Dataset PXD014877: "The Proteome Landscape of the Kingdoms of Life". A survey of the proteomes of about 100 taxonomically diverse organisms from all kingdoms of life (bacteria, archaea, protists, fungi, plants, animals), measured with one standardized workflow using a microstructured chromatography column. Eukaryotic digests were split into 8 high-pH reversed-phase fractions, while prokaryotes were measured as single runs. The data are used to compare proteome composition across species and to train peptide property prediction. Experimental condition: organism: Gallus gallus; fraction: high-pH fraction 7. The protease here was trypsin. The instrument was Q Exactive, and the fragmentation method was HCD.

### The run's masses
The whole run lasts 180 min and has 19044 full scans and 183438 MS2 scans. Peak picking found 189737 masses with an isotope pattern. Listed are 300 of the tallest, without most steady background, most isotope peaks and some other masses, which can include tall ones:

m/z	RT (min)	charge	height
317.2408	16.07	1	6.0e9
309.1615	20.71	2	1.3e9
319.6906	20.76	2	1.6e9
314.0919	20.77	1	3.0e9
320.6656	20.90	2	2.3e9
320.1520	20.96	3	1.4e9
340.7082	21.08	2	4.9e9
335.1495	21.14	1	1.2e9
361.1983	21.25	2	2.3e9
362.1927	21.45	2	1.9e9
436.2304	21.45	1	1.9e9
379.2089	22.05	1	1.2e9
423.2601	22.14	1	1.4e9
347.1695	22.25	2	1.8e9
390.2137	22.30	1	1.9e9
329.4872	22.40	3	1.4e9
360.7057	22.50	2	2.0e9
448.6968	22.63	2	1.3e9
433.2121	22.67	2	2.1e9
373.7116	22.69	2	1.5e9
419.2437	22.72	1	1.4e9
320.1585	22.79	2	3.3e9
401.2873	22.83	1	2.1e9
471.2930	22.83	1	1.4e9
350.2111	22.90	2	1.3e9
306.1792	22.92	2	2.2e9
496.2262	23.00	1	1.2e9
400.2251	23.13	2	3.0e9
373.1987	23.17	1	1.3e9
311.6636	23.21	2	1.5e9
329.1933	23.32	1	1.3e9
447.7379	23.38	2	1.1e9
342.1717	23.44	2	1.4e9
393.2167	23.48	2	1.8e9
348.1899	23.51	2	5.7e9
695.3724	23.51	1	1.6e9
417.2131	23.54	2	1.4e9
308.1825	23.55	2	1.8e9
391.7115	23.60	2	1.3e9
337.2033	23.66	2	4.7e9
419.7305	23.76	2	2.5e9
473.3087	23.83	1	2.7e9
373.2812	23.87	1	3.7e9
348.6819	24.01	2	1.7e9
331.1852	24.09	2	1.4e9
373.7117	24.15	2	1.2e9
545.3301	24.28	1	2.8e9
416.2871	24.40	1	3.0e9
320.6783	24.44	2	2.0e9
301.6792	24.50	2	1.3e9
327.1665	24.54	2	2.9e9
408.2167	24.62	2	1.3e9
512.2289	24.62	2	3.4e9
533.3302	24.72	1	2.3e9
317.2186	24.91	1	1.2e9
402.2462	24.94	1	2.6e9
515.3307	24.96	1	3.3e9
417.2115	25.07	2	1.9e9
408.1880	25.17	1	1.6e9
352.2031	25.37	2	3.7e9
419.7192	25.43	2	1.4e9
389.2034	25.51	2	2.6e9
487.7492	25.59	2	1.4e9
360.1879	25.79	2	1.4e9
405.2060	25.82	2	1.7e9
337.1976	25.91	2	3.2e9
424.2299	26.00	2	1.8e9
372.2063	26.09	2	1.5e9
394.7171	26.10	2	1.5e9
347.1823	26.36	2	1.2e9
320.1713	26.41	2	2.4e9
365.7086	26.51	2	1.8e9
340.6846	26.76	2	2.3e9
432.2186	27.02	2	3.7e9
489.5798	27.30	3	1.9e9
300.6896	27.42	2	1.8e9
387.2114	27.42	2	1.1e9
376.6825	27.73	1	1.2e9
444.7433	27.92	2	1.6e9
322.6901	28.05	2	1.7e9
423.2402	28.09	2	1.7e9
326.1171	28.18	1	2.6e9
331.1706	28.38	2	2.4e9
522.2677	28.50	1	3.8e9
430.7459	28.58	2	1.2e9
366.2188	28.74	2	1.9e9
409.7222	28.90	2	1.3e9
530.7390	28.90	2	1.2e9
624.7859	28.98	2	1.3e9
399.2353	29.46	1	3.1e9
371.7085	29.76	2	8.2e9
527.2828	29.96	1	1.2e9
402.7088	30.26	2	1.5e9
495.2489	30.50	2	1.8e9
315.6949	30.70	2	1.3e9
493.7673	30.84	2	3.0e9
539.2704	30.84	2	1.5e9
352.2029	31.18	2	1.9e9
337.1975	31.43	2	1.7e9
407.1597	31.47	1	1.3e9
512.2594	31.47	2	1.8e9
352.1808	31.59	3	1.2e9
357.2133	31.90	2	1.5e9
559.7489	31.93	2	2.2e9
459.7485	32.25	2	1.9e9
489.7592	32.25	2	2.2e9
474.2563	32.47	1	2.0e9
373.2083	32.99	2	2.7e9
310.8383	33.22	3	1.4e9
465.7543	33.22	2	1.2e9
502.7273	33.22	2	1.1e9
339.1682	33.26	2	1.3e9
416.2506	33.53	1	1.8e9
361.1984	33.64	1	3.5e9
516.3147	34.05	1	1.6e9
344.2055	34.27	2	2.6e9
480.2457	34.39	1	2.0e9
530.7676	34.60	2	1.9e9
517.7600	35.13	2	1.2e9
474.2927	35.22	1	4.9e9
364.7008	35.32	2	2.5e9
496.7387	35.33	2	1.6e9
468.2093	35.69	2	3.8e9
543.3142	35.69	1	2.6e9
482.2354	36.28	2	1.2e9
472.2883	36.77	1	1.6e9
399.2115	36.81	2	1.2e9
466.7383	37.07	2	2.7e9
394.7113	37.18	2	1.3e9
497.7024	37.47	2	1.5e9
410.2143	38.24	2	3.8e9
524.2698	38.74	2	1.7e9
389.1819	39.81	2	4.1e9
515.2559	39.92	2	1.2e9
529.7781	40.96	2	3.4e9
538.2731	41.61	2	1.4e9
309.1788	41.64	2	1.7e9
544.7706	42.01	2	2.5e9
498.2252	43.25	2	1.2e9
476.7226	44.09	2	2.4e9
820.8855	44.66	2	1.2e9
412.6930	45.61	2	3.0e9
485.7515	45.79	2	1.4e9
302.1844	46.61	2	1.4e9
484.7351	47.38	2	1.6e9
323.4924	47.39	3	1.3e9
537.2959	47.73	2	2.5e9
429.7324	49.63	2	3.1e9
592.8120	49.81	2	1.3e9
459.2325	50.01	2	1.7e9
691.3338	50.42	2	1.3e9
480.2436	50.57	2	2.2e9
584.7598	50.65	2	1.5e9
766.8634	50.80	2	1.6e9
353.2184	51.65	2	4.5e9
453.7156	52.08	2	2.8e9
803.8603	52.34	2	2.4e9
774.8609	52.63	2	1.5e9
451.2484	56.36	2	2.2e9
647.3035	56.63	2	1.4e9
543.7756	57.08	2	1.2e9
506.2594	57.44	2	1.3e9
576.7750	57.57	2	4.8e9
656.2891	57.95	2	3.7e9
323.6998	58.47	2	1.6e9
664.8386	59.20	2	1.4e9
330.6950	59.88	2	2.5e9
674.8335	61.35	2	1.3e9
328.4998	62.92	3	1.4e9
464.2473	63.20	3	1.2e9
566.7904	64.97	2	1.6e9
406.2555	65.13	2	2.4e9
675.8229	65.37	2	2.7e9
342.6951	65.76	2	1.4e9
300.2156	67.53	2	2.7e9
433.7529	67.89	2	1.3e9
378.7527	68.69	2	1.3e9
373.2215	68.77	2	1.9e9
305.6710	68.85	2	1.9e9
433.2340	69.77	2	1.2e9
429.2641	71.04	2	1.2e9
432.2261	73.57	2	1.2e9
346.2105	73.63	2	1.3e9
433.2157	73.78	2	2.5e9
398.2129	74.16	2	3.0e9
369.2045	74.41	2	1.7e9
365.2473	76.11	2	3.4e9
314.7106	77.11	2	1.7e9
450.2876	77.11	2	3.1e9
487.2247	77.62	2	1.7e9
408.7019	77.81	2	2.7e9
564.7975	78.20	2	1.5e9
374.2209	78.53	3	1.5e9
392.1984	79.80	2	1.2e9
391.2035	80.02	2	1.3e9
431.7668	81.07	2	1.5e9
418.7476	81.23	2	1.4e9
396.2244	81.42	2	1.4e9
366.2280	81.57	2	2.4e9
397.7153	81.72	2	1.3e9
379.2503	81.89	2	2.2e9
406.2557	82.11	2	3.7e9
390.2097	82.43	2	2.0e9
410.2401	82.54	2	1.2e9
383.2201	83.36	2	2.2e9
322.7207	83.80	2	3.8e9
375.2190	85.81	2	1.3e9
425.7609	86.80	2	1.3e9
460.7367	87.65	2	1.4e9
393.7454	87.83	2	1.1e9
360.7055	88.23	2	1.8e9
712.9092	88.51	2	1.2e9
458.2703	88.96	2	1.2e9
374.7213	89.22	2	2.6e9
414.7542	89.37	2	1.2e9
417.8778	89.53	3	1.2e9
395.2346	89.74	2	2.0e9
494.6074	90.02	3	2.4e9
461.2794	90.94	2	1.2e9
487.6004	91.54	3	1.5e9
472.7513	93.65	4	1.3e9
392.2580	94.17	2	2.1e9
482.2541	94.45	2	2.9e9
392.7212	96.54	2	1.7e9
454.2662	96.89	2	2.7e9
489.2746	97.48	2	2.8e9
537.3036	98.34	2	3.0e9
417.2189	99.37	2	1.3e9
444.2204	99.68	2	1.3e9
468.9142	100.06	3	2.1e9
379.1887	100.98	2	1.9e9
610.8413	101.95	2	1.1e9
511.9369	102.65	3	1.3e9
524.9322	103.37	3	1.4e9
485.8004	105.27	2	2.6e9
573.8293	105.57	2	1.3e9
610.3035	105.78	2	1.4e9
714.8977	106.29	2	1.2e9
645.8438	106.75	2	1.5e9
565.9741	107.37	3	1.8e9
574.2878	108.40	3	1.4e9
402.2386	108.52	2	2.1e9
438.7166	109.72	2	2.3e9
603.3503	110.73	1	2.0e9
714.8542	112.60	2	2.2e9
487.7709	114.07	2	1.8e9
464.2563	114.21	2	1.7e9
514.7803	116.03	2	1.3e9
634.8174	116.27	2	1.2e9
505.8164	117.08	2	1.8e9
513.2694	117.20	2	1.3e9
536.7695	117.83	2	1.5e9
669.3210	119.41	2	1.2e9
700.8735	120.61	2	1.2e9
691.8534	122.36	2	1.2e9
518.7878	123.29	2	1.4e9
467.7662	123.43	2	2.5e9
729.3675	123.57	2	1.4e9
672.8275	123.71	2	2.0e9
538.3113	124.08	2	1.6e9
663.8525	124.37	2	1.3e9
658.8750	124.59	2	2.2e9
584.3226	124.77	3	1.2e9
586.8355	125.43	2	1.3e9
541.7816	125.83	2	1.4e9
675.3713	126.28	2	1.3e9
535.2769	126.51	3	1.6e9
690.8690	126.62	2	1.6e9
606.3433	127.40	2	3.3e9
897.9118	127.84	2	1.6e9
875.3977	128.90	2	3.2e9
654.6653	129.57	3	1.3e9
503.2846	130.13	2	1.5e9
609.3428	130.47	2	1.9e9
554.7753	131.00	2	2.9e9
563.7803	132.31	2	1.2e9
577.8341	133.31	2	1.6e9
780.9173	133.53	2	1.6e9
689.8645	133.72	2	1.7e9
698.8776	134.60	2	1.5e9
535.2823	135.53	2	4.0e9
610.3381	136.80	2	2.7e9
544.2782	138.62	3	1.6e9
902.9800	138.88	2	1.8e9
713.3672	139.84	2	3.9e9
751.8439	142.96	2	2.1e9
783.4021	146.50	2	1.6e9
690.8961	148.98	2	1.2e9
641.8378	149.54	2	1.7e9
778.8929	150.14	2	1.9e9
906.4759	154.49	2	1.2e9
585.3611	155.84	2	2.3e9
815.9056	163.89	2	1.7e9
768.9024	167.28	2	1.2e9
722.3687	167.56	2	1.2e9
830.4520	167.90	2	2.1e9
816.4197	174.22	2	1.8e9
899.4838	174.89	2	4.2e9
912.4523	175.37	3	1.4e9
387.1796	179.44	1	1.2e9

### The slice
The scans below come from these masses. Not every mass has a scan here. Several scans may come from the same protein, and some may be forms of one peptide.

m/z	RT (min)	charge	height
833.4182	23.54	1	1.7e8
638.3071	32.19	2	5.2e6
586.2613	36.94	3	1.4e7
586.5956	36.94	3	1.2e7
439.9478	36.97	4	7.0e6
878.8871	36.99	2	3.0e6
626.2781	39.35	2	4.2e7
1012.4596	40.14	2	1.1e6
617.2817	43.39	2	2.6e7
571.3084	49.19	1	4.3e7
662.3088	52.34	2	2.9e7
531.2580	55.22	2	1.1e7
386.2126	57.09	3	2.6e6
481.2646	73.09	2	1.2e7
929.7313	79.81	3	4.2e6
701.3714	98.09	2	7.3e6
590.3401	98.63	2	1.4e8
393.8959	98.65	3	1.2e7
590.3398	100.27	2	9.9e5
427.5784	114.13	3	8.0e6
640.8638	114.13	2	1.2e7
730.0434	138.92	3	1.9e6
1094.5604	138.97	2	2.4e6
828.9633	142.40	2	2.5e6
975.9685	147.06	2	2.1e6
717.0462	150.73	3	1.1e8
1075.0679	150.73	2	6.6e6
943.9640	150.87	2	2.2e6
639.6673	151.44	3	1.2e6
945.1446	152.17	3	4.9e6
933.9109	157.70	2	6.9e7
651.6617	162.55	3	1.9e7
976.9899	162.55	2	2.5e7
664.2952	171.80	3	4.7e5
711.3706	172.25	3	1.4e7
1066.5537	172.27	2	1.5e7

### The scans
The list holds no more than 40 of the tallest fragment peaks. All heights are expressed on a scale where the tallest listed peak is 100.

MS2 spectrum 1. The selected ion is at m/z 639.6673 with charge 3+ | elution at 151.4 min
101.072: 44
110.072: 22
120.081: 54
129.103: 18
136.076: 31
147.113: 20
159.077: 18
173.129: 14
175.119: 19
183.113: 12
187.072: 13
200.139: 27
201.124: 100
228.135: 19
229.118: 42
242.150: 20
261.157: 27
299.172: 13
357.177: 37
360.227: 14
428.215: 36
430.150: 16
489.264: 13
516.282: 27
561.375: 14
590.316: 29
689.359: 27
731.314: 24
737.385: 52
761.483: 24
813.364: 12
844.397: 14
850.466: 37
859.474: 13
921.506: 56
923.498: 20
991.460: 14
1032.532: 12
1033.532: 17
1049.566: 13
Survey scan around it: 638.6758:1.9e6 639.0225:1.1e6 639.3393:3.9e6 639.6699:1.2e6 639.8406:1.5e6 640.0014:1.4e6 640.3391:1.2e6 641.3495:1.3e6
Proposed peptide: DALM[+15.9949]HQLNSESLTSLLK isolated at M+1
Match probability: 0.40
Other candidates: something else - 0.60
Source protein: Peroxisomal biogenesis factor 3 (PEX3, E1BS88), if the peptide is right
Ions assigned:
147.113 y1 +K
761.483 y7
187.072 b2 +DA
129.103 y1-H2O
159.077 a2
101.072 Imm-Q
110.072 Imm-H

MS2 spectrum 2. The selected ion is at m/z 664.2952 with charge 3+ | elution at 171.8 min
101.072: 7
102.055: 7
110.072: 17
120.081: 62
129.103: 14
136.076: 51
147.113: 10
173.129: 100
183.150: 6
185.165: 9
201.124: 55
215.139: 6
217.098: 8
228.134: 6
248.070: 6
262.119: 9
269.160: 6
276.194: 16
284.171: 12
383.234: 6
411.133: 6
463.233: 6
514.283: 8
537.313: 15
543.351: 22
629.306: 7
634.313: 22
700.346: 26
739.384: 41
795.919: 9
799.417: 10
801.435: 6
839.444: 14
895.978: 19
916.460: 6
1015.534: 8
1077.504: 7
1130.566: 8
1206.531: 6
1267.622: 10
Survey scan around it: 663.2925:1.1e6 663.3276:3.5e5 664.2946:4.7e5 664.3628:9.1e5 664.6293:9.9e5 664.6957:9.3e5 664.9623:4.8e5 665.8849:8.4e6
Proposed peptide: FNSC[+57.0215]YLEDYVADMVHK
Match probability: 0.99
Source protein: Tuberin (TSC2, A0A3Q2TYJ2)
Ions assigned:
147.113 y1 +K
284.171 y2 +H
514.283 y4 +MV
629.306 y5 +D
700.346 y6 +A
799.417 y7 +V
1077.504 y9 +DY
262.119 b2 +FN
129.103 y1-H2O
411.133 internal SC[+57.0215]Y
102.055 Imm-E
110.072 Imm-H
120.081 Imm-F
136.076 Imm-Y

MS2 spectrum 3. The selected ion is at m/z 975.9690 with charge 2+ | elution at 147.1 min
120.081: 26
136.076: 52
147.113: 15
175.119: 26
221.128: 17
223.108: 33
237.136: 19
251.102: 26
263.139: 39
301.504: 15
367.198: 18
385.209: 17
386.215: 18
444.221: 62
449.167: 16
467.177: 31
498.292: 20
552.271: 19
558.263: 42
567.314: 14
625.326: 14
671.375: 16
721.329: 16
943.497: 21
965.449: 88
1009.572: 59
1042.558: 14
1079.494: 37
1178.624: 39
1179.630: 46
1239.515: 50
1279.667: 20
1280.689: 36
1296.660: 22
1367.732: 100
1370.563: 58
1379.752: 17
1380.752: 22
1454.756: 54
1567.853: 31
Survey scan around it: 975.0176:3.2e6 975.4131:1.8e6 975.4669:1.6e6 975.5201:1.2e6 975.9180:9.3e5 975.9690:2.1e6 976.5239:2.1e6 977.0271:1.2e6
Proposed peptide: FTYNQDGDPIQTFYIK isolated at M+1
Match probability: 0.75
Other candidates: something else - 0.25
Source protein: Sad1 and UNC84 domain containing 2 (SUN2, A0A8V0YMK5), if the peptide is right
Ions assigned:
147.113 y1 +K
671.375 y5
1009.572 y8 +PIQ
1296.660 y11 +DGD
221.128 a2
120.081 Imm-F
136.076 Imm-Y

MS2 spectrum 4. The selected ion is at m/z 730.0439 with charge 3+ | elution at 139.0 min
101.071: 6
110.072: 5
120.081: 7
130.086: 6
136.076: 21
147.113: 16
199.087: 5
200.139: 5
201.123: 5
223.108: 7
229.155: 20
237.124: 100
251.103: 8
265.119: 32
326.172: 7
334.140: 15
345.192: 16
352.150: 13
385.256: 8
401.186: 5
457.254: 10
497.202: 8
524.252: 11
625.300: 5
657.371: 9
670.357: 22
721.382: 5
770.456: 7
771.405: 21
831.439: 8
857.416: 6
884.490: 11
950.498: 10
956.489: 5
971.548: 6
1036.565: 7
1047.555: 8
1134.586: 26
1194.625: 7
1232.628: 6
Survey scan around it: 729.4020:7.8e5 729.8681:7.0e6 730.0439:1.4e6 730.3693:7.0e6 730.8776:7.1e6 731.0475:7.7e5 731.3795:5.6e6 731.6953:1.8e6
Proposed peptide: MQQAELQLQNAYLTVPANR
Match probability: 0.60
Other candidates: something else - 0.40
Source protein: Sodium/hydrogen exchanger (M4M8W5), if the peptide is right
Ions assigned:
457.254 y4
657.371 y6 +TV
770.456 y7 +L
956.489 y17-NH3^2
101.071 Imm-Q
136.076 Imm-Y

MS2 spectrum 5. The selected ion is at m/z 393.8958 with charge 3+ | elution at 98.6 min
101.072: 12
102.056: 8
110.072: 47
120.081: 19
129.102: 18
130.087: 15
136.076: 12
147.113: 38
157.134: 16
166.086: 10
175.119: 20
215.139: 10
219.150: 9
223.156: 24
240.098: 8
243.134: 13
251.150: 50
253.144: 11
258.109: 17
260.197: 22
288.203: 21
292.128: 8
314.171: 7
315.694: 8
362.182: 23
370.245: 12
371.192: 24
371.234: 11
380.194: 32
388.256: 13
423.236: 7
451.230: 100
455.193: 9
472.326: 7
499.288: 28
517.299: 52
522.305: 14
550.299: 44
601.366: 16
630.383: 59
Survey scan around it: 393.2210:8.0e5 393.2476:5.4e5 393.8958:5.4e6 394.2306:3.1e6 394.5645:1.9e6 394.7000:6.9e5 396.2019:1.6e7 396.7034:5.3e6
Proposed peptide: HLEAVLEQIK
Match probability: 0.99
Source protein: Sad1 and UNC84 domain containing 2 (SUN2, A0A8V0YMK5)
Ions assigned:
147.113 y1 +K
260.197 y2 +I
388.256 y3 +Q
517.299 y4 +E
630.383 y5 +L
315.694 y5^2
251.150 b2 +HL
380.194 b3 +E
451.230 b4 +A
550.299 b5 +V
129.102 y1-H2O
130.087 y1-NH3
370.245 y3-H2O
371.234 y3-NH3
499.288 y4-H2O
362.182 b3-H2O
223.156 a2
423.236 a4
522.305 a5
215.139 internal LE-CO
240.098 internal EQ-H2O
243.134 internal LE
258.109 internal EQ
314.171 internal LEA
371.192 internal LEQ
101.072 Imm-Q
102.056 Imm-E
110.072 Imm-H

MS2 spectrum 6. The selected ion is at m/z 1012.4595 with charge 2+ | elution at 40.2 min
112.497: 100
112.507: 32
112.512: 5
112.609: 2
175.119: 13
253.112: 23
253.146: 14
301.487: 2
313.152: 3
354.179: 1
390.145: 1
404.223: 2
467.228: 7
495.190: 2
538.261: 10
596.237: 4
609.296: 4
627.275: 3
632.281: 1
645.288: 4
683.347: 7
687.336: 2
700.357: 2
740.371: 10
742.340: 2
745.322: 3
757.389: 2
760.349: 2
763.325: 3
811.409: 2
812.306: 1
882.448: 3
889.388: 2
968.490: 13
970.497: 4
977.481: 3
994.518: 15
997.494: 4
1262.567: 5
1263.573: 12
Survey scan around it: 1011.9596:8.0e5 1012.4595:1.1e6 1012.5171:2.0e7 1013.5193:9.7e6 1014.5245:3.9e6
Proposed peptide: not identified

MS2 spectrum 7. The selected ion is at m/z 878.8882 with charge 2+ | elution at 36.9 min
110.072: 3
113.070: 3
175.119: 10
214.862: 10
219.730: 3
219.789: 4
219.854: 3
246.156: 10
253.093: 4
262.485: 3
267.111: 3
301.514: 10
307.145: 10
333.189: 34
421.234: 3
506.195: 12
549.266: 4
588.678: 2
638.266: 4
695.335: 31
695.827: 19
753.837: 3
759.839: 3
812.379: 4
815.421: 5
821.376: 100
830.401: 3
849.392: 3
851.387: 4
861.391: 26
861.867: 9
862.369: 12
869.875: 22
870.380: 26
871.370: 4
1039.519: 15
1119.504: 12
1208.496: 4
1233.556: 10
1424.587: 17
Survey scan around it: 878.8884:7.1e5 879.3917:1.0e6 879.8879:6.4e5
Proposed peptide: DHDRNPC[+57.0215]IAETDASR
Match probability: 0.99
Source protein: Coiled-coil-helix-coiled-coil-helix domain-containing protein 7 (CHCHD7, A0A8V0XBC9)
Ions assigned:
175.119 y1 +R
333.189 y3 +AS
549.266 y5 +TD
1119.504 y10
1233.556 y11 +N
695.335 y12^2 +R
821.376 y14^2 +HD
253.093 b2 +DH
638.266 b5 +DRN
1424.587 b12
812.379 y14-H2O^2
869.875 prec-H2O^2
870.380 prec-NH3^2
110.072 Imm-H

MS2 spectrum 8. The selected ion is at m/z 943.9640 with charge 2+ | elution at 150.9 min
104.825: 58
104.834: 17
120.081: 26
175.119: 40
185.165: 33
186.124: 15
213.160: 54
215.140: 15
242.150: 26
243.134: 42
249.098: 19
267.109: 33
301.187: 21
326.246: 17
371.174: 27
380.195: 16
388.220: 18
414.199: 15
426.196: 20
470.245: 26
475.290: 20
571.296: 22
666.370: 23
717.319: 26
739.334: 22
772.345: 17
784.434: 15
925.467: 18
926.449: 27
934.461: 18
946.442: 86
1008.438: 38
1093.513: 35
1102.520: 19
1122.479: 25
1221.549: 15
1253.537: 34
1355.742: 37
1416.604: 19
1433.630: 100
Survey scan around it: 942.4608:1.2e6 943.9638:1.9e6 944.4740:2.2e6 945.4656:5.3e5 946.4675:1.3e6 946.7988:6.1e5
Proposed peptide: VILQPDVNPGN[+0.9840]C[+57.0215]WAFR
Match probability: 0.95
Source protein: Sad1 and UNC84 domain containing 2 (SUN2, A0A8V0YMK5)
Ions assigned:
175.119 y1 +R
739.334 y5
1008.438 y8 +PGN[+0.9840]
1122.479 y9 +N
1221.549 y10 +V
1433.630 y12 +PD
717.319 y12^2
213.160 b2 +VI
326.246 b3 +L
1416.604 y12-NH3
772.345 y13-H2O^2
185.165 a2
426.196 internal PDVN
120.081 Imm-F

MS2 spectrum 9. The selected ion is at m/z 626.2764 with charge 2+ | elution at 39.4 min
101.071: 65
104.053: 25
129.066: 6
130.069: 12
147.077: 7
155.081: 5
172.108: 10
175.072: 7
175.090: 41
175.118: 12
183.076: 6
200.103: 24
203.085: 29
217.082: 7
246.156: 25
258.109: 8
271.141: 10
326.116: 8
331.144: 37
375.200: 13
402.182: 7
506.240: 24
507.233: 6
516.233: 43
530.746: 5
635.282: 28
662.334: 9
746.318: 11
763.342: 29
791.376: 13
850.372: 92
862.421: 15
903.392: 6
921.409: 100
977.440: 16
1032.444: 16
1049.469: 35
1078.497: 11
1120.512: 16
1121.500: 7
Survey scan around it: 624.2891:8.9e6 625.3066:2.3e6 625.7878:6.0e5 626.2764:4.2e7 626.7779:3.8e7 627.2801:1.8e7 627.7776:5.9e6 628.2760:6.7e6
Proposed peptide: MAQASQEMEAR
Match probability: 0.99
Source protein: Sad1 and UNC84 domain containing 2 (SUN2, A0A8V0YMK5)
Ions assigned:
175.118 y1 +R
246.156 y2 +A
375.200 y3 +E
506.240 y4 +M
635.282 y5 +E
763.342 y6 +Q
850.372 y7 +S
921.409 y8 +A
1049.469 y9 +Q
1120.512 y10 +A
203.085 b2 +MA
331.144 b3 +Q
402.182 b4 +A
746.318 b7 +SQE
903.392 y8-H2O
1032.444 y9-NH3
516.233 y9-H2O^2
175.090 a2
172.108 internal AQ-CO
200.103 internal AQ
258.109 internal QE
271.141 internal AQA
101.071 Imm-Q
104.053 Imm-M

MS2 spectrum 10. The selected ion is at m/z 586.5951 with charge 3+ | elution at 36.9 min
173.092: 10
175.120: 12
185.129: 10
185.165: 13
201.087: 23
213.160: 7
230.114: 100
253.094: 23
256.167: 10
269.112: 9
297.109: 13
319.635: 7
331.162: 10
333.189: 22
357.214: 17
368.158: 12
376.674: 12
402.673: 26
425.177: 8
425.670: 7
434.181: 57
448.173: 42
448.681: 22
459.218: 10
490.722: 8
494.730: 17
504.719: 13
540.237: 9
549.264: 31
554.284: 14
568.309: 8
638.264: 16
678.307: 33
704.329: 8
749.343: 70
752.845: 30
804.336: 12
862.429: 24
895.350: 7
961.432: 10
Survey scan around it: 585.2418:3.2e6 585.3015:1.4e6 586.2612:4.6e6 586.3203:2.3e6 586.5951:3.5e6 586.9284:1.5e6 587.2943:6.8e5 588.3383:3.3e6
Proposed peptide: DHDRNPC[+57.0215]IAETDASR isolated at M+1
Match probability: 0.99
Source protein: Coiled-coil-helix-coiled-coil-helix domain-containing protein 7 (CHCHD7, A0A8V0XBC9)
Ions assigned:
175.120 y1 +R
333.189 y3 +AS
549.264 y5 +TD
678.307 y6 +E
749.343 y7 +A
862.429 y8 +I
752.845 y13^2
253.094 b2 +DH
638.264 b5 +DRN
319.635 b5^2
895.350 b7 +PC[+57.0215]
448.173 b7^2
504.719 b8^2 +I
540.237 b9^2 +A
173.092 internal AE-CO
185.129 internal IA
201.087 internal AE

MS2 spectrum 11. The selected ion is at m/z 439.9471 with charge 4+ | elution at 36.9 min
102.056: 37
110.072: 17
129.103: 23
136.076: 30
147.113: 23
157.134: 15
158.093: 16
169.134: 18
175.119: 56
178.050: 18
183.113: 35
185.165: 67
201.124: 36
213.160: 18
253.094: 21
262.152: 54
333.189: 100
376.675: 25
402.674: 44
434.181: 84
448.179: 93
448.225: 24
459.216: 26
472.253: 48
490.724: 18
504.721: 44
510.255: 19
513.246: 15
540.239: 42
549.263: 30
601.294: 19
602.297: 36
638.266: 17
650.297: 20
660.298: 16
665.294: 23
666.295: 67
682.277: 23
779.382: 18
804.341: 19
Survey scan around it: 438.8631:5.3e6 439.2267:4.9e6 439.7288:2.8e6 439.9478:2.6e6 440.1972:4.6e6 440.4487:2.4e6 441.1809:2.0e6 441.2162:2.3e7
Same neutral mass as scan 7, in a different charge state and at about the same time. The peaks in common include that scan's b2, b5, y1, y3 and y5.
Proposed peptide: DHDRNPC[+57.0215]IAETDASR
Match probability: 0.99
Source protein: Coiled-coil-helix-coiled-coil-helix domain-containing protein 7 (CHCHD7, A0A8V0XBC9)
Ions assigned:
175.119 y1 +R
262.152 y2 +S
333.189 y3 +A
549.263 y5 +TD
253.094 b2 +DH
638.266 b5 +DRN
448.179 b7^2 +PC[+57.0215]
504.721 b8^2 +I
540.239 b9^2 +A
158.093 y1-NH3
660.298 y6-H2O
102.056 Imm-E
110.072 Imm-H

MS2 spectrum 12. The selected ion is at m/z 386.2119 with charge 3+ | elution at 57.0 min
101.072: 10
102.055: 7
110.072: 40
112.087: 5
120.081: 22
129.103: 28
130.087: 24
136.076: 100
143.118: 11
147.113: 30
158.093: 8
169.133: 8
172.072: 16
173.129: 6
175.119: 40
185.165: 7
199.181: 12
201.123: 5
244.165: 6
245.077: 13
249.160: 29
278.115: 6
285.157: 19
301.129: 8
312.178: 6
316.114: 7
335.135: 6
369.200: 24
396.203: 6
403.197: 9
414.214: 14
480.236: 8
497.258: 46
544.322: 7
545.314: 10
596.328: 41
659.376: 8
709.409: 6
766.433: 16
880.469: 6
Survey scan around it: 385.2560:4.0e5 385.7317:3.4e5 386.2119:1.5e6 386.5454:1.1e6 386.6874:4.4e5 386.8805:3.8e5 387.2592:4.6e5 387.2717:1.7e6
Proposed peptide: LYNGLVQGHR
Match probability: 0.99
Source protein: Metabolism of cobalamin associated A (A0A8V0XVE2)
Ions assigned:
175.119 y1 +R
312.178 y2 +H
369.200 y3 +G
497.258 y4 +Q
596.328 y5 +V
709.409 y6 +L
766.433 y7 +G
880.469 y8 +N
158.093 y1-NH3
480.236 y4-NH3
249.160 a2
172.072 internal NG
278.115 internal YN
285.157 internal NGL
335.135 internal YNG
101.072 Imm-Q
110.072 Imm-H
112.087 Imm-R-NH3
136.076 Imm-Y

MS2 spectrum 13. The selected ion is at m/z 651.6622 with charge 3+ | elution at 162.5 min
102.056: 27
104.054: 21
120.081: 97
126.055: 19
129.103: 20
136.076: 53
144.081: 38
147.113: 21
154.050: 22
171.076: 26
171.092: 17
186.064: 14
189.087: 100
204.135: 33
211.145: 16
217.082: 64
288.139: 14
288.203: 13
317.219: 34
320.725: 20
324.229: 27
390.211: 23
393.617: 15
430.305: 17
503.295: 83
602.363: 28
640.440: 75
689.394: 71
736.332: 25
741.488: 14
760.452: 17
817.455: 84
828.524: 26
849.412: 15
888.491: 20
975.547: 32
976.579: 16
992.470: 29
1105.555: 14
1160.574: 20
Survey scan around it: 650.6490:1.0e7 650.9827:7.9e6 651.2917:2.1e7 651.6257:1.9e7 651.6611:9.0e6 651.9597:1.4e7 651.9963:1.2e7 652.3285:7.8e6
Proposed peptide: VGMVDYALESAGASVINTR
Match probability: 0.99
Source protein: Sad1 and UNC84 domain containing 2 (SUN2, A0A8V0YMK5)
Ions assigned:
390.211 y3 +NTR
503.295 y4 +I
602.363 y5 +V
689.394 y6 +S
817.455 y8 +GA
888.491 y9 +A
288.139 b3 +VGM
736.332 b7
849.412 b8 +L
129.103 a2
102.056 Imm-E
104.054 Imm-M
136.076 Imm-Y

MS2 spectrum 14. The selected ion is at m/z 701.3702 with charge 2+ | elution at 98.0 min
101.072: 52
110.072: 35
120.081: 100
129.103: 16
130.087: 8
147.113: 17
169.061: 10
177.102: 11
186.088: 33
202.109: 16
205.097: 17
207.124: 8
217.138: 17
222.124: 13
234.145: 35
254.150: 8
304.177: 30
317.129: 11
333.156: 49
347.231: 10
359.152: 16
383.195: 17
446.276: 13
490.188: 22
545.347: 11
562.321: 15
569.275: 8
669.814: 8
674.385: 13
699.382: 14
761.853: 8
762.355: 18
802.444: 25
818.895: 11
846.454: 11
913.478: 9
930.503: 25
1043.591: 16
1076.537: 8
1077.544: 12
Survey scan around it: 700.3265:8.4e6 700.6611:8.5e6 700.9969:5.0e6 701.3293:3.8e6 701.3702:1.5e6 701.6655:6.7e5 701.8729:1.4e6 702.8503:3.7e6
Proposed peptide: ATGELQQEVSALR
Match probability: 0.99
Source protein: Sad1 and UNC84 domain containing 2 (SUN2, A0A8V0YMK5)
Ions assigned:
446.276 y4
545.347 y5 +V
674.385 y6 +E
802.444 y7 +Q
930.503 y8 +Q
1043.591 y9 +L
359.152 b4
913.478 y8-NH3
101.072 Imm-Q
Probable co-eluting peptide: FGQMLGQNM[+15.9949]TEFHSQISK, 3+, precursor 700.33. Ions: y1 147.113, b2 205.097, y2 234.145, b3 333.156, y3 347.231, y5 562.321, y6 699.382, y7 846.454, y9 1076.537

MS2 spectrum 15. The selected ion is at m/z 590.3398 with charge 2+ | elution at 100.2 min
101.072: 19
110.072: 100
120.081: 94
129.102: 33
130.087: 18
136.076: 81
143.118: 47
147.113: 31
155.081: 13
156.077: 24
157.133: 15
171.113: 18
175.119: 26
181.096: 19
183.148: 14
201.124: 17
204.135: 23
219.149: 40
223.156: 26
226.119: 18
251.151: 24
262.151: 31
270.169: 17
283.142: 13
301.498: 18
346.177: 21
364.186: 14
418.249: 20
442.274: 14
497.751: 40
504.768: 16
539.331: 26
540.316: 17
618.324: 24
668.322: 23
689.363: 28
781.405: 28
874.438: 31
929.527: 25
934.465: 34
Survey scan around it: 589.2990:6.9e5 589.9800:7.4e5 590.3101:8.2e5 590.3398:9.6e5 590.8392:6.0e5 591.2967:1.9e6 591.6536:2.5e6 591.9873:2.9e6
Proposed peptide: HLEAVLEQIK
Match probability: 0.60
Other candidates: something else - 0.40
Source protein: Sad1 and UNC84 domain containing 2 (SUN2, A0A8V0YMK5), if the peptide is right
Ions assigned:
147.113 y1 +K
929.527 y8
251.151 b2 +HL
129.102 y1-H2O
130.087 y1-NH3
223.156 a2
101.072 Imm-Q
110.072 Imm-H
Probable co-eluting peptide: LM[+15.9949]HQAALLGQALQDSR, 3+, precursor 589.98. Ions: y1 175.119, y2 262.151, y5 618.324, b6 668.322, y6 689.363, b7 781.405, y8 874.438

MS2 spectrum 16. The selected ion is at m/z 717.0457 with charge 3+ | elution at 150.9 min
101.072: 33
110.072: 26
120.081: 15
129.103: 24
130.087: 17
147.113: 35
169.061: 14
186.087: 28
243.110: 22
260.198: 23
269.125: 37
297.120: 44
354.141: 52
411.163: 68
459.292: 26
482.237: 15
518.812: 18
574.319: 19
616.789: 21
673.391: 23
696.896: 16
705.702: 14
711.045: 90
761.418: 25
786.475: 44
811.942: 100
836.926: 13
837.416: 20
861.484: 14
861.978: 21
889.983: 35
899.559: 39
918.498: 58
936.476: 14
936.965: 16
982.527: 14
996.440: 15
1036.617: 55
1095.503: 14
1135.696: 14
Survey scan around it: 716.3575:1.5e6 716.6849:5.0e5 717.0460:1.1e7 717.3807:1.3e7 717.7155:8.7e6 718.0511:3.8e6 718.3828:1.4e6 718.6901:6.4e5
Proposed peptide: QGGAGGVTEEQVHLIVDQALK
Match probability: 0.99
Source protein: Sad1 and UNC84 domain containing 2 (SUN2, A0A8V0YMK5)
Ions assigned:
147.113 y1 +K
260.198 y2 +L
459.292 y4 +QA
574.319 y5 +D
673.391 y6 +V
786.475 y7 +I
899.559 y8 +L
1036.617 y9 +H
518.812 y9^2
1135.696 y10 +V
696.896 y12^2 +EQ
761.418 y13^2 +E
811.942 y14^2 +T
861.484 y15^2 +V
889.983 y16^2 +G
918.498 y17^2 +G
982.527 y19^2 +GA
186.087 b2 +QG
243.110 b3 +G
129.103 y1-H2O
130.087 y1-NH3
169.061 b2-NH3
297.120 b4-NH3
354.141 b5-NH3
411.163 b6-NH3
996.440 b11-H2O
1095.503 b12-H2O
616.789 b13-H2O^2
836.926 b17-H2O^2
837.416 b17-NH3^2
936.476 b19-H2O^2
936.965 b19-NH3^2
101.072 a1
711.045 prec-H2O^3
110.072 Imm-H
861.978 y15^2 isotope

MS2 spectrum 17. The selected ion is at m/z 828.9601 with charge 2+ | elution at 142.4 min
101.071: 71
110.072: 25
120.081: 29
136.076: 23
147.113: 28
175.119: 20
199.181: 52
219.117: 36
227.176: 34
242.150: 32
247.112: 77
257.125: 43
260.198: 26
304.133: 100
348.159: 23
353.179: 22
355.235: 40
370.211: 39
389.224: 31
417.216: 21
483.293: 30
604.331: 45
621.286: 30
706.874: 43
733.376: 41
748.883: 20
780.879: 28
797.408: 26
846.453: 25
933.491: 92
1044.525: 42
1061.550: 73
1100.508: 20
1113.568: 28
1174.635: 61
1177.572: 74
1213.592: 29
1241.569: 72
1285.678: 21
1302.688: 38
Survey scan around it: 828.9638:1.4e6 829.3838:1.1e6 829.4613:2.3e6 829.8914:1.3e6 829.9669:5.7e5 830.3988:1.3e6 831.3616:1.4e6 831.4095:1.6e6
Proposed peptide: LLQQLQSLESQELK
Match probability: 0.99
Source protein: Tuberin (TSC2, A0A3Q2TYJ2)
Ions assigned:
147.113 y1 +K
260.198 y2 +L
604.331 y5 +SQE
733.376 y6 +E
846.453 y7 +L
933.491 y8 +S
1061.550 y9 +Q
1174.635 y10 +L
1302.688 y11 +Q
227.176 b2 +LL
355.235 b3 +Q
483.293 b4 +Q
1044.525 y9-NH3
1285.678 y11-NH3
706.874 y12-H2O^2
199.181 a2
242.150 internal LQ
257.125 internal QQ
370.211 internal LQQ
101.071 Imm-Q

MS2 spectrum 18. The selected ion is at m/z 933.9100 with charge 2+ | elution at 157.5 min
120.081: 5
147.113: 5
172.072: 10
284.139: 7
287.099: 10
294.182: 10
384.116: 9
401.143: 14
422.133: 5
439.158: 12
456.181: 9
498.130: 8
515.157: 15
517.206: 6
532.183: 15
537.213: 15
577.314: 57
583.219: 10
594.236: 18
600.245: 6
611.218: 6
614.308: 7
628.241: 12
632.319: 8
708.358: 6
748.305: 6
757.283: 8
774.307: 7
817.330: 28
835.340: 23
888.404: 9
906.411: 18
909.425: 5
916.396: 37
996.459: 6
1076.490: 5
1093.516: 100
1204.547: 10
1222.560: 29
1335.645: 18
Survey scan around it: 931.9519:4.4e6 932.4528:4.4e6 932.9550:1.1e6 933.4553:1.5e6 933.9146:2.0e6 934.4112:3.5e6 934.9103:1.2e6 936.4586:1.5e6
Proposed peptide: no peptide assigned

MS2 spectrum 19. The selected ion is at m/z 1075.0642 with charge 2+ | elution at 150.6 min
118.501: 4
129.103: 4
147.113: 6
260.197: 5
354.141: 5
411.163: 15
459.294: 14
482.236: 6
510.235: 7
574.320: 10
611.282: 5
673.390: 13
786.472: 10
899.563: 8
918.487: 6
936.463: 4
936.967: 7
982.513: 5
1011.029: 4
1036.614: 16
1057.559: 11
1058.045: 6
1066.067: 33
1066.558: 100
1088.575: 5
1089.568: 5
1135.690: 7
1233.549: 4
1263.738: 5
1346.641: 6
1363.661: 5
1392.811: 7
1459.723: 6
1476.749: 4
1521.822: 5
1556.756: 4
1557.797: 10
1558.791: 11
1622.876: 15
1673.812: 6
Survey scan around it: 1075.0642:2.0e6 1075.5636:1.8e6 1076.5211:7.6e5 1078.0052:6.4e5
The same neutral mass as scan 16, in a different charge state and at about the same time. Recurring here: scan 16's y5, y6, y7, y8, y9, y10, y17^2 and y19^2.
Proposed peptide: QGGAGGVTEEQVHLIVDQALK
Match probability: 0.99
Source protein: Sad1 and UNC84 domain containing 2 (SUN2, A0A8V0YMK5)
Ions assigned:
147.113 y1 +K
260.197 y2 +L
459.294 y4 +QA
574.320 y5 +D
673.390 y6 +V
786.472 y7 +I
899.563 y8 +L
1036.614 y9 +H
1135.690 y10 +V
1263.738 y11 +Q
1521.822 y13 +EE
1622.876 y14 +T
918.487 y17^2 +GGV
982.513 y19^2 +GA
1011.029 y20^2 +G
1363.661 b14
1476.749 b15 +I
129.103 y1-H2O
354.141 b5-NH3
411.163 b6-NH3
510.235 b7-NH3
611.282 b8-NH3
1233.549 b13-NH3
1346.641 b14-NH3
1459.723 b15-NH3
1557.797 b16-H2O
1558.791 b16-NH3
1673.812 b17-NH3
936.463 b19-H2O^2
936.967 b19-NH3^2
1066.067 prec-H2O^2
1066.558 prec-NH3^2

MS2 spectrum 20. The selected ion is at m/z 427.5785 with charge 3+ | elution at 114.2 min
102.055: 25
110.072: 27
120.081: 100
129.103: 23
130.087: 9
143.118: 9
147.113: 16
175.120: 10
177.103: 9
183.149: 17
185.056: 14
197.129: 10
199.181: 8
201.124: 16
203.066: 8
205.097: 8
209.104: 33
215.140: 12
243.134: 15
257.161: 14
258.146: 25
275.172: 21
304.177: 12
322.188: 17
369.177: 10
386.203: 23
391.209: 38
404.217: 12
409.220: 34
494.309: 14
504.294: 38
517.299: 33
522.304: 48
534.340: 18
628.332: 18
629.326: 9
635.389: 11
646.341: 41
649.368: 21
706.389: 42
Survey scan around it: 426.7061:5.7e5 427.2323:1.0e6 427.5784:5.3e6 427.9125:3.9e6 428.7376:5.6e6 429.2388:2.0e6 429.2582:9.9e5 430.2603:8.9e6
Proposed peptide: HALSLLELEQK
Match probability: 0.99
Source protein: Peroxisomal biogenesis factor 3 (PEX3, E1BS88)
Ions assigned:
147.113 y1 +K
275.172 y2 +Q
404.217 y3 +E
517.299 y4 +L
646.341 y5 +E
209.104 b2 +HA
322.188 b3 +L
409.220 b4 +S
522.304 b5 +L
635.389 b6 +L
129.103 y1-H2O
130.087 y1-NH3
257.161 y2-H2O
258.146 y2-NH3
386.203 y3-H2O
628.332 y5-H2O
304.177 b3-H2O
391.209 b4-H2O
504.294 b5-H2O
494.309 a5
201.124 internal LS
215.140 internal LE-CO
243.134 internal LE
102.055 Imm-E
110.072 Imm-H

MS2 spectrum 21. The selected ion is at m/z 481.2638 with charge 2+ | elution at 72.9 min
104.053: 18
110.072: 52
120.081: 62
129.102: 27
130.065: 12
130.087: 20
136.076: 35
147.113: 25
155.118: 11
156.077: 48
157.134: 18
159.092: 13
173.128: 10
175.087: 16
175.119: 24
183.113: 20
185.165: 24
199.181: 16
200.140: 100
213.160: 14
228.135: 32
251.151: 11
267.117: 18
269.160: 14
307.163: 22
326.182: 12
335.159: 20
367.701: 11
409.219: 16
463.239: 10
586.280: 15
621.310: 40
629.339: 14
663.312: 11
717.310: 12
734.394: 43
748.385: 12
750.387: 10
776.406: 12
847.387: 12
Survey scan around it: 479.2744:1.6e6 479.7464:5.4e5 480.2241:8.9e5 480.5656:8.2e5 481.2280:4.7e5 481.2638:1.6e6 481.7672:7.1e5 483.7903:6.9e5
Proposed peptide: NLLGTHLGH
Match probability: 0.95
Source protein: Tuberin (TSC2, A0A3Q2TYJ2)
Ions assigned:
156.077 y1 +H
326.182 y3 +LG
463.239 y4 +H
621.310 y6 +GT
734.394 y7 +L
367.701 y7^2
228.135 b2 +NL
200.140 a2
409.219 internal LGTH
110.072 Imm-H

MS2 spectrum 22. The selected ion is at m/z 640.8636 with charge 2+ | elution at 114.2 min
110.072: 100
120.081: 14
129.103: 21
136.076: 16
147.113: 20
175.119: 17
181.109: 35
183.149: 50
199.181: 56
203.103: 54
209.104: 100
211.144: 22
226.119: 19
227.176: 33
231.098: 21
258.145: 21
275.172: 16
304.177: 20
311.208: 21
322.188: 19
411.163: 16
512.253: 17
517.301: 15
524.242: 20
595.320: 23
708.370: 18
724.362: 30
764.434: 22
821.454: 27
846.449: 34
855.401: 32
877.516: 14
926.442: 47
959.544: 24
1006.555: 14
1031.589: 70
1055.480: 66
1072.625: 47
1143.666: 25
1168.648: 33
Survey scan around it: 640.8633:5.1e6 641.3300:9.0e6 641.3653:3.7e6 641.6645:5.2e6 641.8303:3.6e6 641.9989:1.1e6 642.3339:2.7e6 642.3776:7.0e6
Same neutral mass as scan 20, at another charge and at about the same time. Recurring here: scan 20's b2, b3, y1, y2 and y4.
Proposed peptide: HALSLLELEQK
Match probability: 0.99
Source protein: Peroxisomal biogenesis factor 3 (PEX3, E1BS88)
Ions assigned:
147.113 y1 +K
275.172 y2 +Q
517.301 y4 +LE
959.544 y8
1072.625 y9 +L
1143.666 y10 +A
209.104 b2 +HA
322.188 b3 +L
764.434 b7
877.516 b8 +L
1006.555 b9 +E
129.103 y1-H2O
258.145 y2-NH3
304.177 b3-H2O
181.109 a2
110.072 Imm-H

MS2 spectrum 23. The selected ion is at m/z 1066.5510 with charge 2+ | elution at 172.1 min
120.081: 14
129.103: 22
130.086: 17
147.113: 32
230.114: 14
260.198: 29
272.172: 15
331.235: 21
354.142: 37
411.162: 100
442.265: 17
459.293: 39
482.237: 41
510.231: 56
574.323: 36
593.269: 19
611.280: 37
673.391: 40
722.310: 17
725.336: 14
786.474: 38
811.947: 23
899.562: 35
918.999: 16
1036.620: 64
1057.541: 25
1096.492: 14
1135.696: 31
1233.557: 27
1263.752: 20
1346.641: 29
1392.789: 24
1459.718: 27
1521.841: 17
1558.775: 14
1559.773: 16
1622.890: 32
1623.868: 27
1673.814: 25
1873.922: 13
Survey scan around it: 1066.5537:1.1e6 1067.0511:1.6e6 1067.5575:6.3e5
Compared with scan 19, this peptide measures about 17.03 Da lighter. The peaks in common include scan 19's y6, y7, y8, y9, y10, y11, y13 and y14. Moved by the same mass: scan 19's b14 to 1346.641, b15 to 1459.718.
Proposed peptide: [-17.0265]-QGGAGGVTEEQVHLIVDQALK
Match probability: 0.99
Source protein: Sad1 and UNC84 domain containing 2 (SUN2, A0A8V0YMK5)
Ions assigned:
147.113 y1 +K
260.198 y2 +L
331.235 y3 +A
459.293 y4 +Q
574.323 y5 +D
673.391 y6 +V
786.474 y7 +I
899.562 y8 +L
1036.620 y9 +H
1135.696 y10 +V
1263.752 y11 +Q
1392.789 y12 +E
1521.841 y13 +E
1622.890 y14 +T
811.947 y14^2
354.142 b5
411.162 b6 +G
510.231 b7 +V
611.280 b8 +T
1096.492 b12
1233.557 b13 +H
1346.641 b14 +L
1459.718 b15 +I
1558.775 b16 +V
1673.814 b17 +D
129.103 y1-H2O
130.086 y1-NH3
442.265 y4-NH3
593.269 b8-H2O
722.310 b9-H2O
482.237 a7
1057.541 prec-H2O^2
1559.773 b16 isotope

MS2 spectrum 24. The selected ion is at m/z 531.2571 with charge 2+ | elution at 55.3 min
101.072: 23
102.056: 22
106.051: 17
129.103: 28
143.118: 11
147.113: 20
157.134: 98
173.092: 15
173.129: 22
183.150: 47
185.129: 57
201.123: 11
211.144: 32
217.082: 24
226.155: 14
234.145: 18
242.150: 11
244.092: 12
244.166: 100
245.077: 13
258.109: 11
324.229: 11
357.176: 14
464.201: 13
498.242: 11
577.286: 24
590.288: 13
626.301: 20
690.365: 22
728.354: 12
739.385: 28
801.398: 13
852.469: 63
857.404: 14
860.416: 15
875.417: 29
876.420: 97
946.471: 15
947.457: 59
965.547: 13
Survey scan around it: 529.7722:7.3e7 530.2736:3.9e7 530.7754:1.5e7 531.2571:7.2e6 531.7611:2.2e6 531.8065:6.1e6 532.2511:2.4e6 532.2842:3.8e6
Proposed peptide: ATGELQQEVS
Match probability: 0.75
Other candidates: something else - 0.25
Source protein: Sad1 and UNC84 domain containing 2 (SUN2, A0A8V0YMK5), if the peptide is right
Ions assigned:
106.051 y1 +S
590.288 y5
173.092 b2 +AT
728.354 b7
857.404 b8 +E
101.072 Imm-Q
102.056 Imm-E

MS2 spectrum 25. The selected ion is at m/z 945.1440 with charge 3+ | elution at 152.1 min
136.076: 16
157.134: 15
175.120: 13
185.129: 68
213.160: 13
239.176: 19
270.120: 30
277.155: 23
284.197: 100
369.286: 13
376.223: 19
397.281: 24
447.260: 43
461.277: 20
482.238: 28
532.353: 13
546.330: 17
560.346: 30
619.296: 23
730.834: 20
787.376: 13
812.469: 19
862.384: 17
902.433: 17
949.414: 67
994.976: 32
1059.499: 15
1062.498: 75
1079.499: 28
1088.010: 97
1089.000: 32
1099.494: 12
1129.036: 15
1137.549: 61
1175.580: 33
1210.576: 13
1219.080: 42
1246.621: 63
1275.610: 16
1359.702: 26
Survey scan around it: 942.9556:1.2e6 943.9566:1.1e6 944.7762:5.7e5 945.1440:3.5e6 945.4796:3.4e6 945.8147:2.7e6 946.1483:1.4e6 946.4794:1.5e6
Proposed peptide: IAVLYVGEGQSNNEIAILSNEHGSYR
Match probability: 0.99
Source protein: Tuberin (TSC2, A0A3Q2TYJ2)
Ions assigned:
175.120 y1 +R
482.238 y4 +GSY
619.296 y5 +H
862.384 y7 +NE
949.414 y8 +S
1062.498 y9 +L
1175.580 y10 +I
1246.621 y11 +A
1359.702 y12 +I
902.433 y16^2
994.976 y18^2 +GQ
1059.499 y19^2 +E
1088.010 y20^2 +G
1137.549 y21^2 +V
1219.080 y22^2 +Y
1275.610 y23^2 +L
185.129 b2 +IA
284.197 b3 +V
397.281 b4 +L
560.346 b5 +Y
1079.499 y20-NH3^2
1129.036 y21-NH3^2
157.134 a2
369.286 a4
532.353 a5
213.160 internal VL
277.155 internal LY
376.223 internal VLY
447.260 internal AVLY
136.076 Imm-Y

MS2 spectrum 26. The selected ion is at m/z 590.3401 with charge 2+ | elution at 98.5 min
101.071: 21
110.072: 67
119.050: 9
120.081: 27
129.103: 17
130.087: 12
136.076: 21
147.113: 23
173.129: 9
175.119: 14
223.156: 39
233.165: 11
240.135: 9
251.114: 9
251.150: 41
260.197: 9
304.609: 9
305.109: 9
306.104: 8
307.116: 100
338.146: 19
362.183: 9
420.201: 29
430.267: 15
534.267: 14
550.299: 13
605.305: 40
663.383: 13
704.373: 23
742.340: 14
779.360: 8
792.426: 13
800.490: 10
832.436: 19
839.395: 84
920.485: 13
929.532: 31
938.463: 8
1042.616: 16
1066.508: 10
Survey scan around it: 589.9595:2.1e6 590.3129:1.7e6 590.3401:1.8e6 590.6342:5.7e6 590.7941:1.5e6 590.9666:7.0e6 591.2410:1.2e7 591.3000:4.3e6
The same neutral mass as scan 5, at another charge and at about the same time. Shared peaks include scan 5's b2, b5, y1 and y2.
Proposed peptide: HLEAVLEQIK
Match probability: 0.99
Source protein: Sad1 and UNC84 domain containing 2 (SUN2, A0A8V0YMK5)
Ions assigned:
147.113 y1 +K
260.197 y2 +I
800.490 y7
929.532 y8 +E
1042.616 y9 +L
251.150 b2 +HL
550.299 b5 +EAV
663.383 b6 +L
792.426 b7 +E
920.485 b8 +Q
129.103 y1-H2O
130.087 y1-NH3
362.183 b3-H2O
223.156 a2
101.071 Imm-Q
110.072 Imm-H

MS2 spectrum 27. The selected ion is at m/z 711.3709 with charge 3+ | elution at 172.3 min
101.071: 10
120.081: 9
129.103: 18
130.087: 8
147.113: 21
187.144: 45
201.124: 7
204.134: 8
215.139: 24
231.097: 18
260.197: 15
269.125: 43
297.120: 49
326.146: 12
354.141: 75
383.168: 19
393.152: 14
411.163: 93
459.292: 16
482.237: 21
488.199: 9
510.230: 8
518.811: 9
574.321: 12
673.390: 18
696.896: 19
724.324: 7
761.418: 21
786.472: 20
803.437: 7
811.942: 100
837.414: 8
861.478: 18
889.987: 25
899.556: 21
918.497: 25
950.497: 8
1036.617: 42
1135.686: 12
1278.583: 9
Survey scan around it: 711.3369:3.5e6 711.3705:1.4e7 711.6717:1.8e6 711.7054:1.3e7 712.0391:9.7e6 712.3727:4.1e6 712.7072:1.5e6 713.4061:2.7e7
The same neutral mass as scan 23, in a different charge state and at about the same time. Recurring here: that scan's y4, y5, y6, y7, y8, y9, y10 and y14^2.
Proposed peptide: [-17.0265]-QGGAGGVTEEQVHLIVDQALK
Match probability: 0.99
Source protein: Sad1 and UNC84 domain containing 2 (SUN2, A0A8V0YMK5)
Ions assigned:
147.113 y1 +K
260.197 y2 +L
459.292 y4 +QA
574.321 y5 +D
673.390 y6 +V
786.472 y7 +I
899.556 y8 +L
1036.617 y9 +H
518.811 y9^2
1135.686 y10 +V
696.896 y12^2 +EQ
761.418 y13^2 +E
811.942 y14^2 +T
861.478 y15^2 +V
889.987 y16^2 +G
918.497 y17^2 +G
297.120 b4
354.141 b5 +G
411.163 b6 +G
510.230 b7 +V
837.414 b17^2
129.103 y1-H2O
130.087 y1-NH3
393.152 b6-H2O
269.125 a4
326.146 a5
383.168 a6
482.237 a7
201.124 internal VT
231.097 internal TE
488.199 internal TEEQ
101.071 Imm-Q

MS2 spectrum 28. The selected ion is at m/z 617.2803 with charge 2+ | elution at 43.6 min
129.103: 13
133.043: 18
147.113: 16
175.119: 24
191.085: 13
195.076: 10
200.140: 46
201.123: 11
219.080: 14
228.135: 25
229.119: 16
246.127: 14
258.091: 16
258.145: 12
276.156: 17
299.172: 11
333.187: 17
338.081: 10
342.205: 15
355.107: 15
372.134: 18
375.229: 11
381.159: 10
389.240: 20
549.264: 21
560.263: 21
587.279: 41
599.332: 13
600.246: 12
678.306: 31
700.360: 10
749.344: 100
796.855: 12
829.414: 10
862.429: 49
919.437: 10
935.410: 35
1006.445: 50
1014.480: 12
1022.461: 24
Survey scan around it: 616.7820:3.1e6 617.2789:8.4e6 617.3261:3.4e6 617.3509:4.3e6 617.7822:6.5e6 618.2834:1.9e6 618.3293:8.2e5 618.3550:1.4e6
Compared with scan 11, the neutral mass is about 523.21 Da lighter. Shared peaks include that scan's y1, y3 and y5.
Proposed peptide: NPC[+57.0215]IAETDASR
Match probability: 0.99
Source protein: Coiled-coil-helix-coiled-coil-helix domain-containing protein 7 (CHCHD7, A0A8V0XBC9)
Ions assigned:
175.119 y1 +R
333.187 y3 +AS
549.264 y5 +TD
678.306 y6 +E
749.344 y7 +A
862.429 y8 +I
1022.461 y9 +C[+57.0215]
560.263 y10^2 +P
372.134 b3 +NPC[+57.0215]
195.076 b2-NH3
355.107 b3-NH3
133.043 Imm-C(cam)

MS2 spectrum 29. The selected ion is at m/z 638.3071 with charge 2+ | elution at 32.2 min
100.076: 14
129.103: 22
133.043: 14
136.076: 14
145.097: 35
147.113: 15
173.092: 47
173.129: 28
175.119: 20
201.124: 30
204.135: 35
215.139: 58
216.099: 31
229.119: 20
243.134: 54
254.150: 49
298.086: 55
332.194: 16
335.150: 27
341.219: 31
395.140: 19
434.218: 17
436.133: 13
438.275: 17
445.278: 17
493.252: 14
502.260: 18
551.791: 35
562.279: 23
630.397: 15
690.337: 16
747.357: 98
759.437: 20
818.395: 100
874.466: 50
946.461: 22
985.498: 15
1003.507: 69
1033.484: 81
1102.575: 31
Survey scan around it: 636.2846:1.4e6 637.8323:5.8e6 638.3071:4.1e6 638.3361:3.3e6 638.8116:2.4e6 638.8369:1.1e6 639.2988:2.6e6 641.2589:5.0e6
Proposed peptide: LESQAGQQVC[+57.0215]R
Match probability: 0.99
Source protein: Tuberin (TSC2, A0A3Q2TYJ2)
Ions assigned:
175.119 y1 +R
335.150 y2 +C[+57.0215]
434.218 y3 +V
562.279 y4 +Q
690.337 y5 +Q
747.357 y6 +G
818.395 y7 +A
946.461 y8 +Q
1033.484 y9 +S
243.134 b2 +LE
215.139 a2
133.043 Imm-C(cam)

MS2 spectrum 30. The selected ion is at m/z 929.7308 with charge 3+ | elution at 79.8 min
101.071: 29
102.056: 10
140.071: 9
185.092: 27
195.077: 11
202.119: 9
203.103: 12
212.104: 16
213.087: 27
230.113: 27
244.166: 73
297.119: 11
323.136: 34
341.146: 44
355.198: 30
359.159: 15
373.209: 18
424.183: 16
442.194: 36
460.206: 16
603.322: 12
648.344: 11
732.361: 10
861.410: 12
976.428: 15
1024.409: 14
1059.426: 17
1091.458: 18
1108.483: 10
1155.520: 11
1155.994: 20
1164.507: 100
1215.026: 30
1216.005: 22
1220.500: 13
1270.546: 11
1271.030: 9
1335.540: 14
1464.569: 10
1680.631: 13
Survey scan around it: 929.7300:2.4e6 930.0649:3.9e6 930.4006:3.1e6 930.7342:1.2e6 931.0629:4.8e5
Proposed peptide: ETQTPLATHQSEEDEDDEEMVEPK
Match probability: 0.99
Source protein: Cytoplasmic dynein 1 intermediate chain 1 (DYNC1I1, Q29RQ3, Bos taurus)
Ions assigned:
244.166 y2 +PK
373.209 y3 +E
603.322 y5 +MV
732.361 y6 +E
861.410 y7 +E
976.428 y8 +D
1091.458 y9 +D
1220.500 y10 +E
1335.540 y11 +D
1464.569 y12 +E
1680.631 y14 +SE
1059.426 y18^2
1164.507 y20^2 +PL
1215.026 y21^2 +T
359.159 b3 +ETQ
460.206 b4 +T
355.198 y3-H2O
1155.994 y20-NH3^2
1270.546 y22-NH3^2
213.087 b2-H2O
341.146 b3-H2O
442.194 b4-H2O
102.056 a1
203.103 a2
202.119 internal TQ-CO
212.104 internal TQ-H2O
230.113 internal TQ
648.344 internal PLATHQ
101.071 Imm-Q

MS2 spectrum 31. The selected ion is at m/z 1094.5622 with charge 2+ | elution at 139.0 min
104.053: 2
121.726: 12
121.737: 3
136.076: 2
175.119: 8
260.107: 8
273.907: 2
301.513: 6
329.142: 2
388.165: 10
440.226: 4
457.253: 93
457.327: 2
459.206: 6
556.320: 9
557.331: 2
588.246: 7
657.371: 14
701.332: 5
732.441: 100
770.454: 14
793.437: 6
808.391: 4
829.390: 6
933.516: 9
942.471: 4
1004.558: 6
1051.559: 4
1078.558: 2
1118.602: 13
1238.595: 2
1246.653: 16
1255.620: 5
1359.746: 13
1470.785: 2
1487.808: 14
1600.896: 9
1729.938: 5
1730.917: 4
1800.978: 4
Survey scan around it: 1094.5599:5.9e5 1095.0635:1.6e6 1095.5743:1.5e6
Proposed peptide: MQQAELQLQNAYLTVPANR
Match probability: 0.99
Source protein: Sodium/hydrogen exchanger (M4M8W5)
Ions assigned:
175.119 y1 +R
457.253 y4 +PAN
556.320 y5 +V
657.371 y6 +T
770.454 y7 +L
933.516 y8 +Y
1004.558 y9 +A
1118.602 y10 +N
1246.653 y11 +Q
1359.746 y12 +L
1487.808 y13 +Q
1600.896 y14 +L
1729.938 y15 +E
1800.978 y16 +A
260.107 b2 +MQ
388.165 b3 +Q
459.206 b4 +A
588.246 b5 +E
701.332 b6 +L
829.390 b7 +Q
942.471 b8 +L
1255.620 b11 +QNA
440.226 y4-NH3
1470.785 y13-NH3
1238.595 b11-NH3
104.053 Imm-M
136.076 Imm-Y

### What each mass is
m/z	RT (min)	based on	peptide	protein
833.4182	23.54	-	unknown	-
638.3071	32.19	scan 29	LESQAGQQVC[+57.0215]R	TSC2
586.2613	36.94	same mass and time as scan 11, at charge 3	DHDRNPC[+57.0215]IAETDASR	CHCHD7
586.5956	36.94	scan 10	DHDRNPC[+57.0215]IAETDASR isolated at M+1	CHCHD7
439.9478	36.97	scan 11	DHDRNPC[+57.0215]IAETDASR	CHCHD7
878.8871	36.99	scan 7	DHDRNPC[+57.0215]IAETDASR	CHCHD7
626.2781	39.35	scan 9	MAQASQEMEAR	SUN2
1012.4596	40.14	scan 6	unknown	-
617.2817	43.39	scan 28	NPC[+57.0215]IAETDASR	CHCHD7
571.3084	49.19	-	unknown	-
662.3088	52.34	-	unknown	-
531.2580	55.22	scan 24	ATGELQQEVS (uncertain)	SUN2, if the peptide is right
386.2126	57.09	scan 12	LYNGLVQGHR	Metabolism of cobalamin associated A (A0A8V0XVE2)
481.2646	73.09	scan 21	NLLGTHLGH	TSC2
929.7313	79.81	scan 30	ETQTPLATHQSEEDEDDEEMVEPK	DYNC1I1
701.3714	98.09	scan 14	ATGELQQEVSALR	SUN2
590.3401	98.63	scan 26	HLEAVLEQIK	SUN2
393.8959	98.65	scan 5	HLEAVLEQIK	SUN2
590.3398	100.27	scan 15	HLEAVLEQIK (uncertain)	SUN2, if the peptide is right
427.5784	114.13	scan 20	HALSLLELEQK	PEX3
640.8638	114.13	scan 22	HALSLLELEQK	PEX3
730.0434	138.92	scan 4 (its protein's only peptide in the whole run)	MQQAELQLQNAYLTVPANR (uncertain)	Sodium/hydrogen exchanger (M4M8W5), if the peptide is right (rests on one peptide)
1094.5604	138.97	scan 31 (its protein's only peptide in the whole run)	MQQAELQLQNAYLTVPANR	Sodium/hydrogen exchanger (M4M8W5) (rests on one peptide)
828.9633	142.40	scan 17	LLQQLQSLESQELK	TSC2
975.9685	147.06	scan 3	FTYNQDGDPIQTFYIK isolated at M+1 (uncertain)	SUN2, if the peptide is right
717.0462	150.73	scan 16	QGGAGGVTEEQVHLIVDQALK	SUN2
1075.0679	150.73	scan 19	QGGAGGVTEEQVHLIVDQALK	SUN2
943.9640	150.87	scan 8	VILQPDVNPGN[+0.9840]C[+57.0215]WAFR	SUN2
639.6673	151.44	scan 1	DALM[+15.9949]HQLNSESLTSLLK isolated at M+1 (only a guess)	PEX3, if the peptide is right
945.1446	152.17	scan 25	IAVLYVGEGQSNNEIAILSNEHGSYR	TSC2
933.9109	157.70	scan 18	unknown	-
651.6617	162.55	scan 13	VGMVDYALESAGASVINTR	SUN2
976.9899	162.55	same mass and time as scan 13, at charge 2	VGMVDYALESAGASVINTR	SUN2
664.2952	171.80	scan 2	FNSC[+57.0215]YLEDYVADMVHK	TSC2
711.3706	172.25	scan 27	[-17.0265]-QGGAGGVTEEQVHLIVDQALK	SUN2
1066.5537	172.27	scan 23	[-17.0265]-QGGAGGVTEEQVHLIVDQALK	SUN2

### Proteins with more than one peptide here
- Scans 2, 17, 21, 25 and 29: 5 peptides of Tuberin (TSC2, A0A3Q2TYJ2). These scans cover residues 186-201, 262-270, 368-381, 1114-1124 and 1570-1595 of its 1833 residues.
- Scans 5, 8, 9, 13, 14, 16, 19, 23, 26 and 27: 6 peptides of Sad1 and UNC84 domain containing 2 (SUN2, A0A8V0YMK5). These scans cover residues 358-368, 391-403, 419-428, 498-518, 525-543 and 571-586 of its 698 residues. Scans 3, 15 and 24 may belong here too.
- Scans 7, 10, 11 and 28: 2 peptides of Coiled-coil-helix-coiled-coil-helix domain-containing protein 7 (CHCHD7, A0A8V0XBC9). These scans cover residues 10-24 of its 84 residues.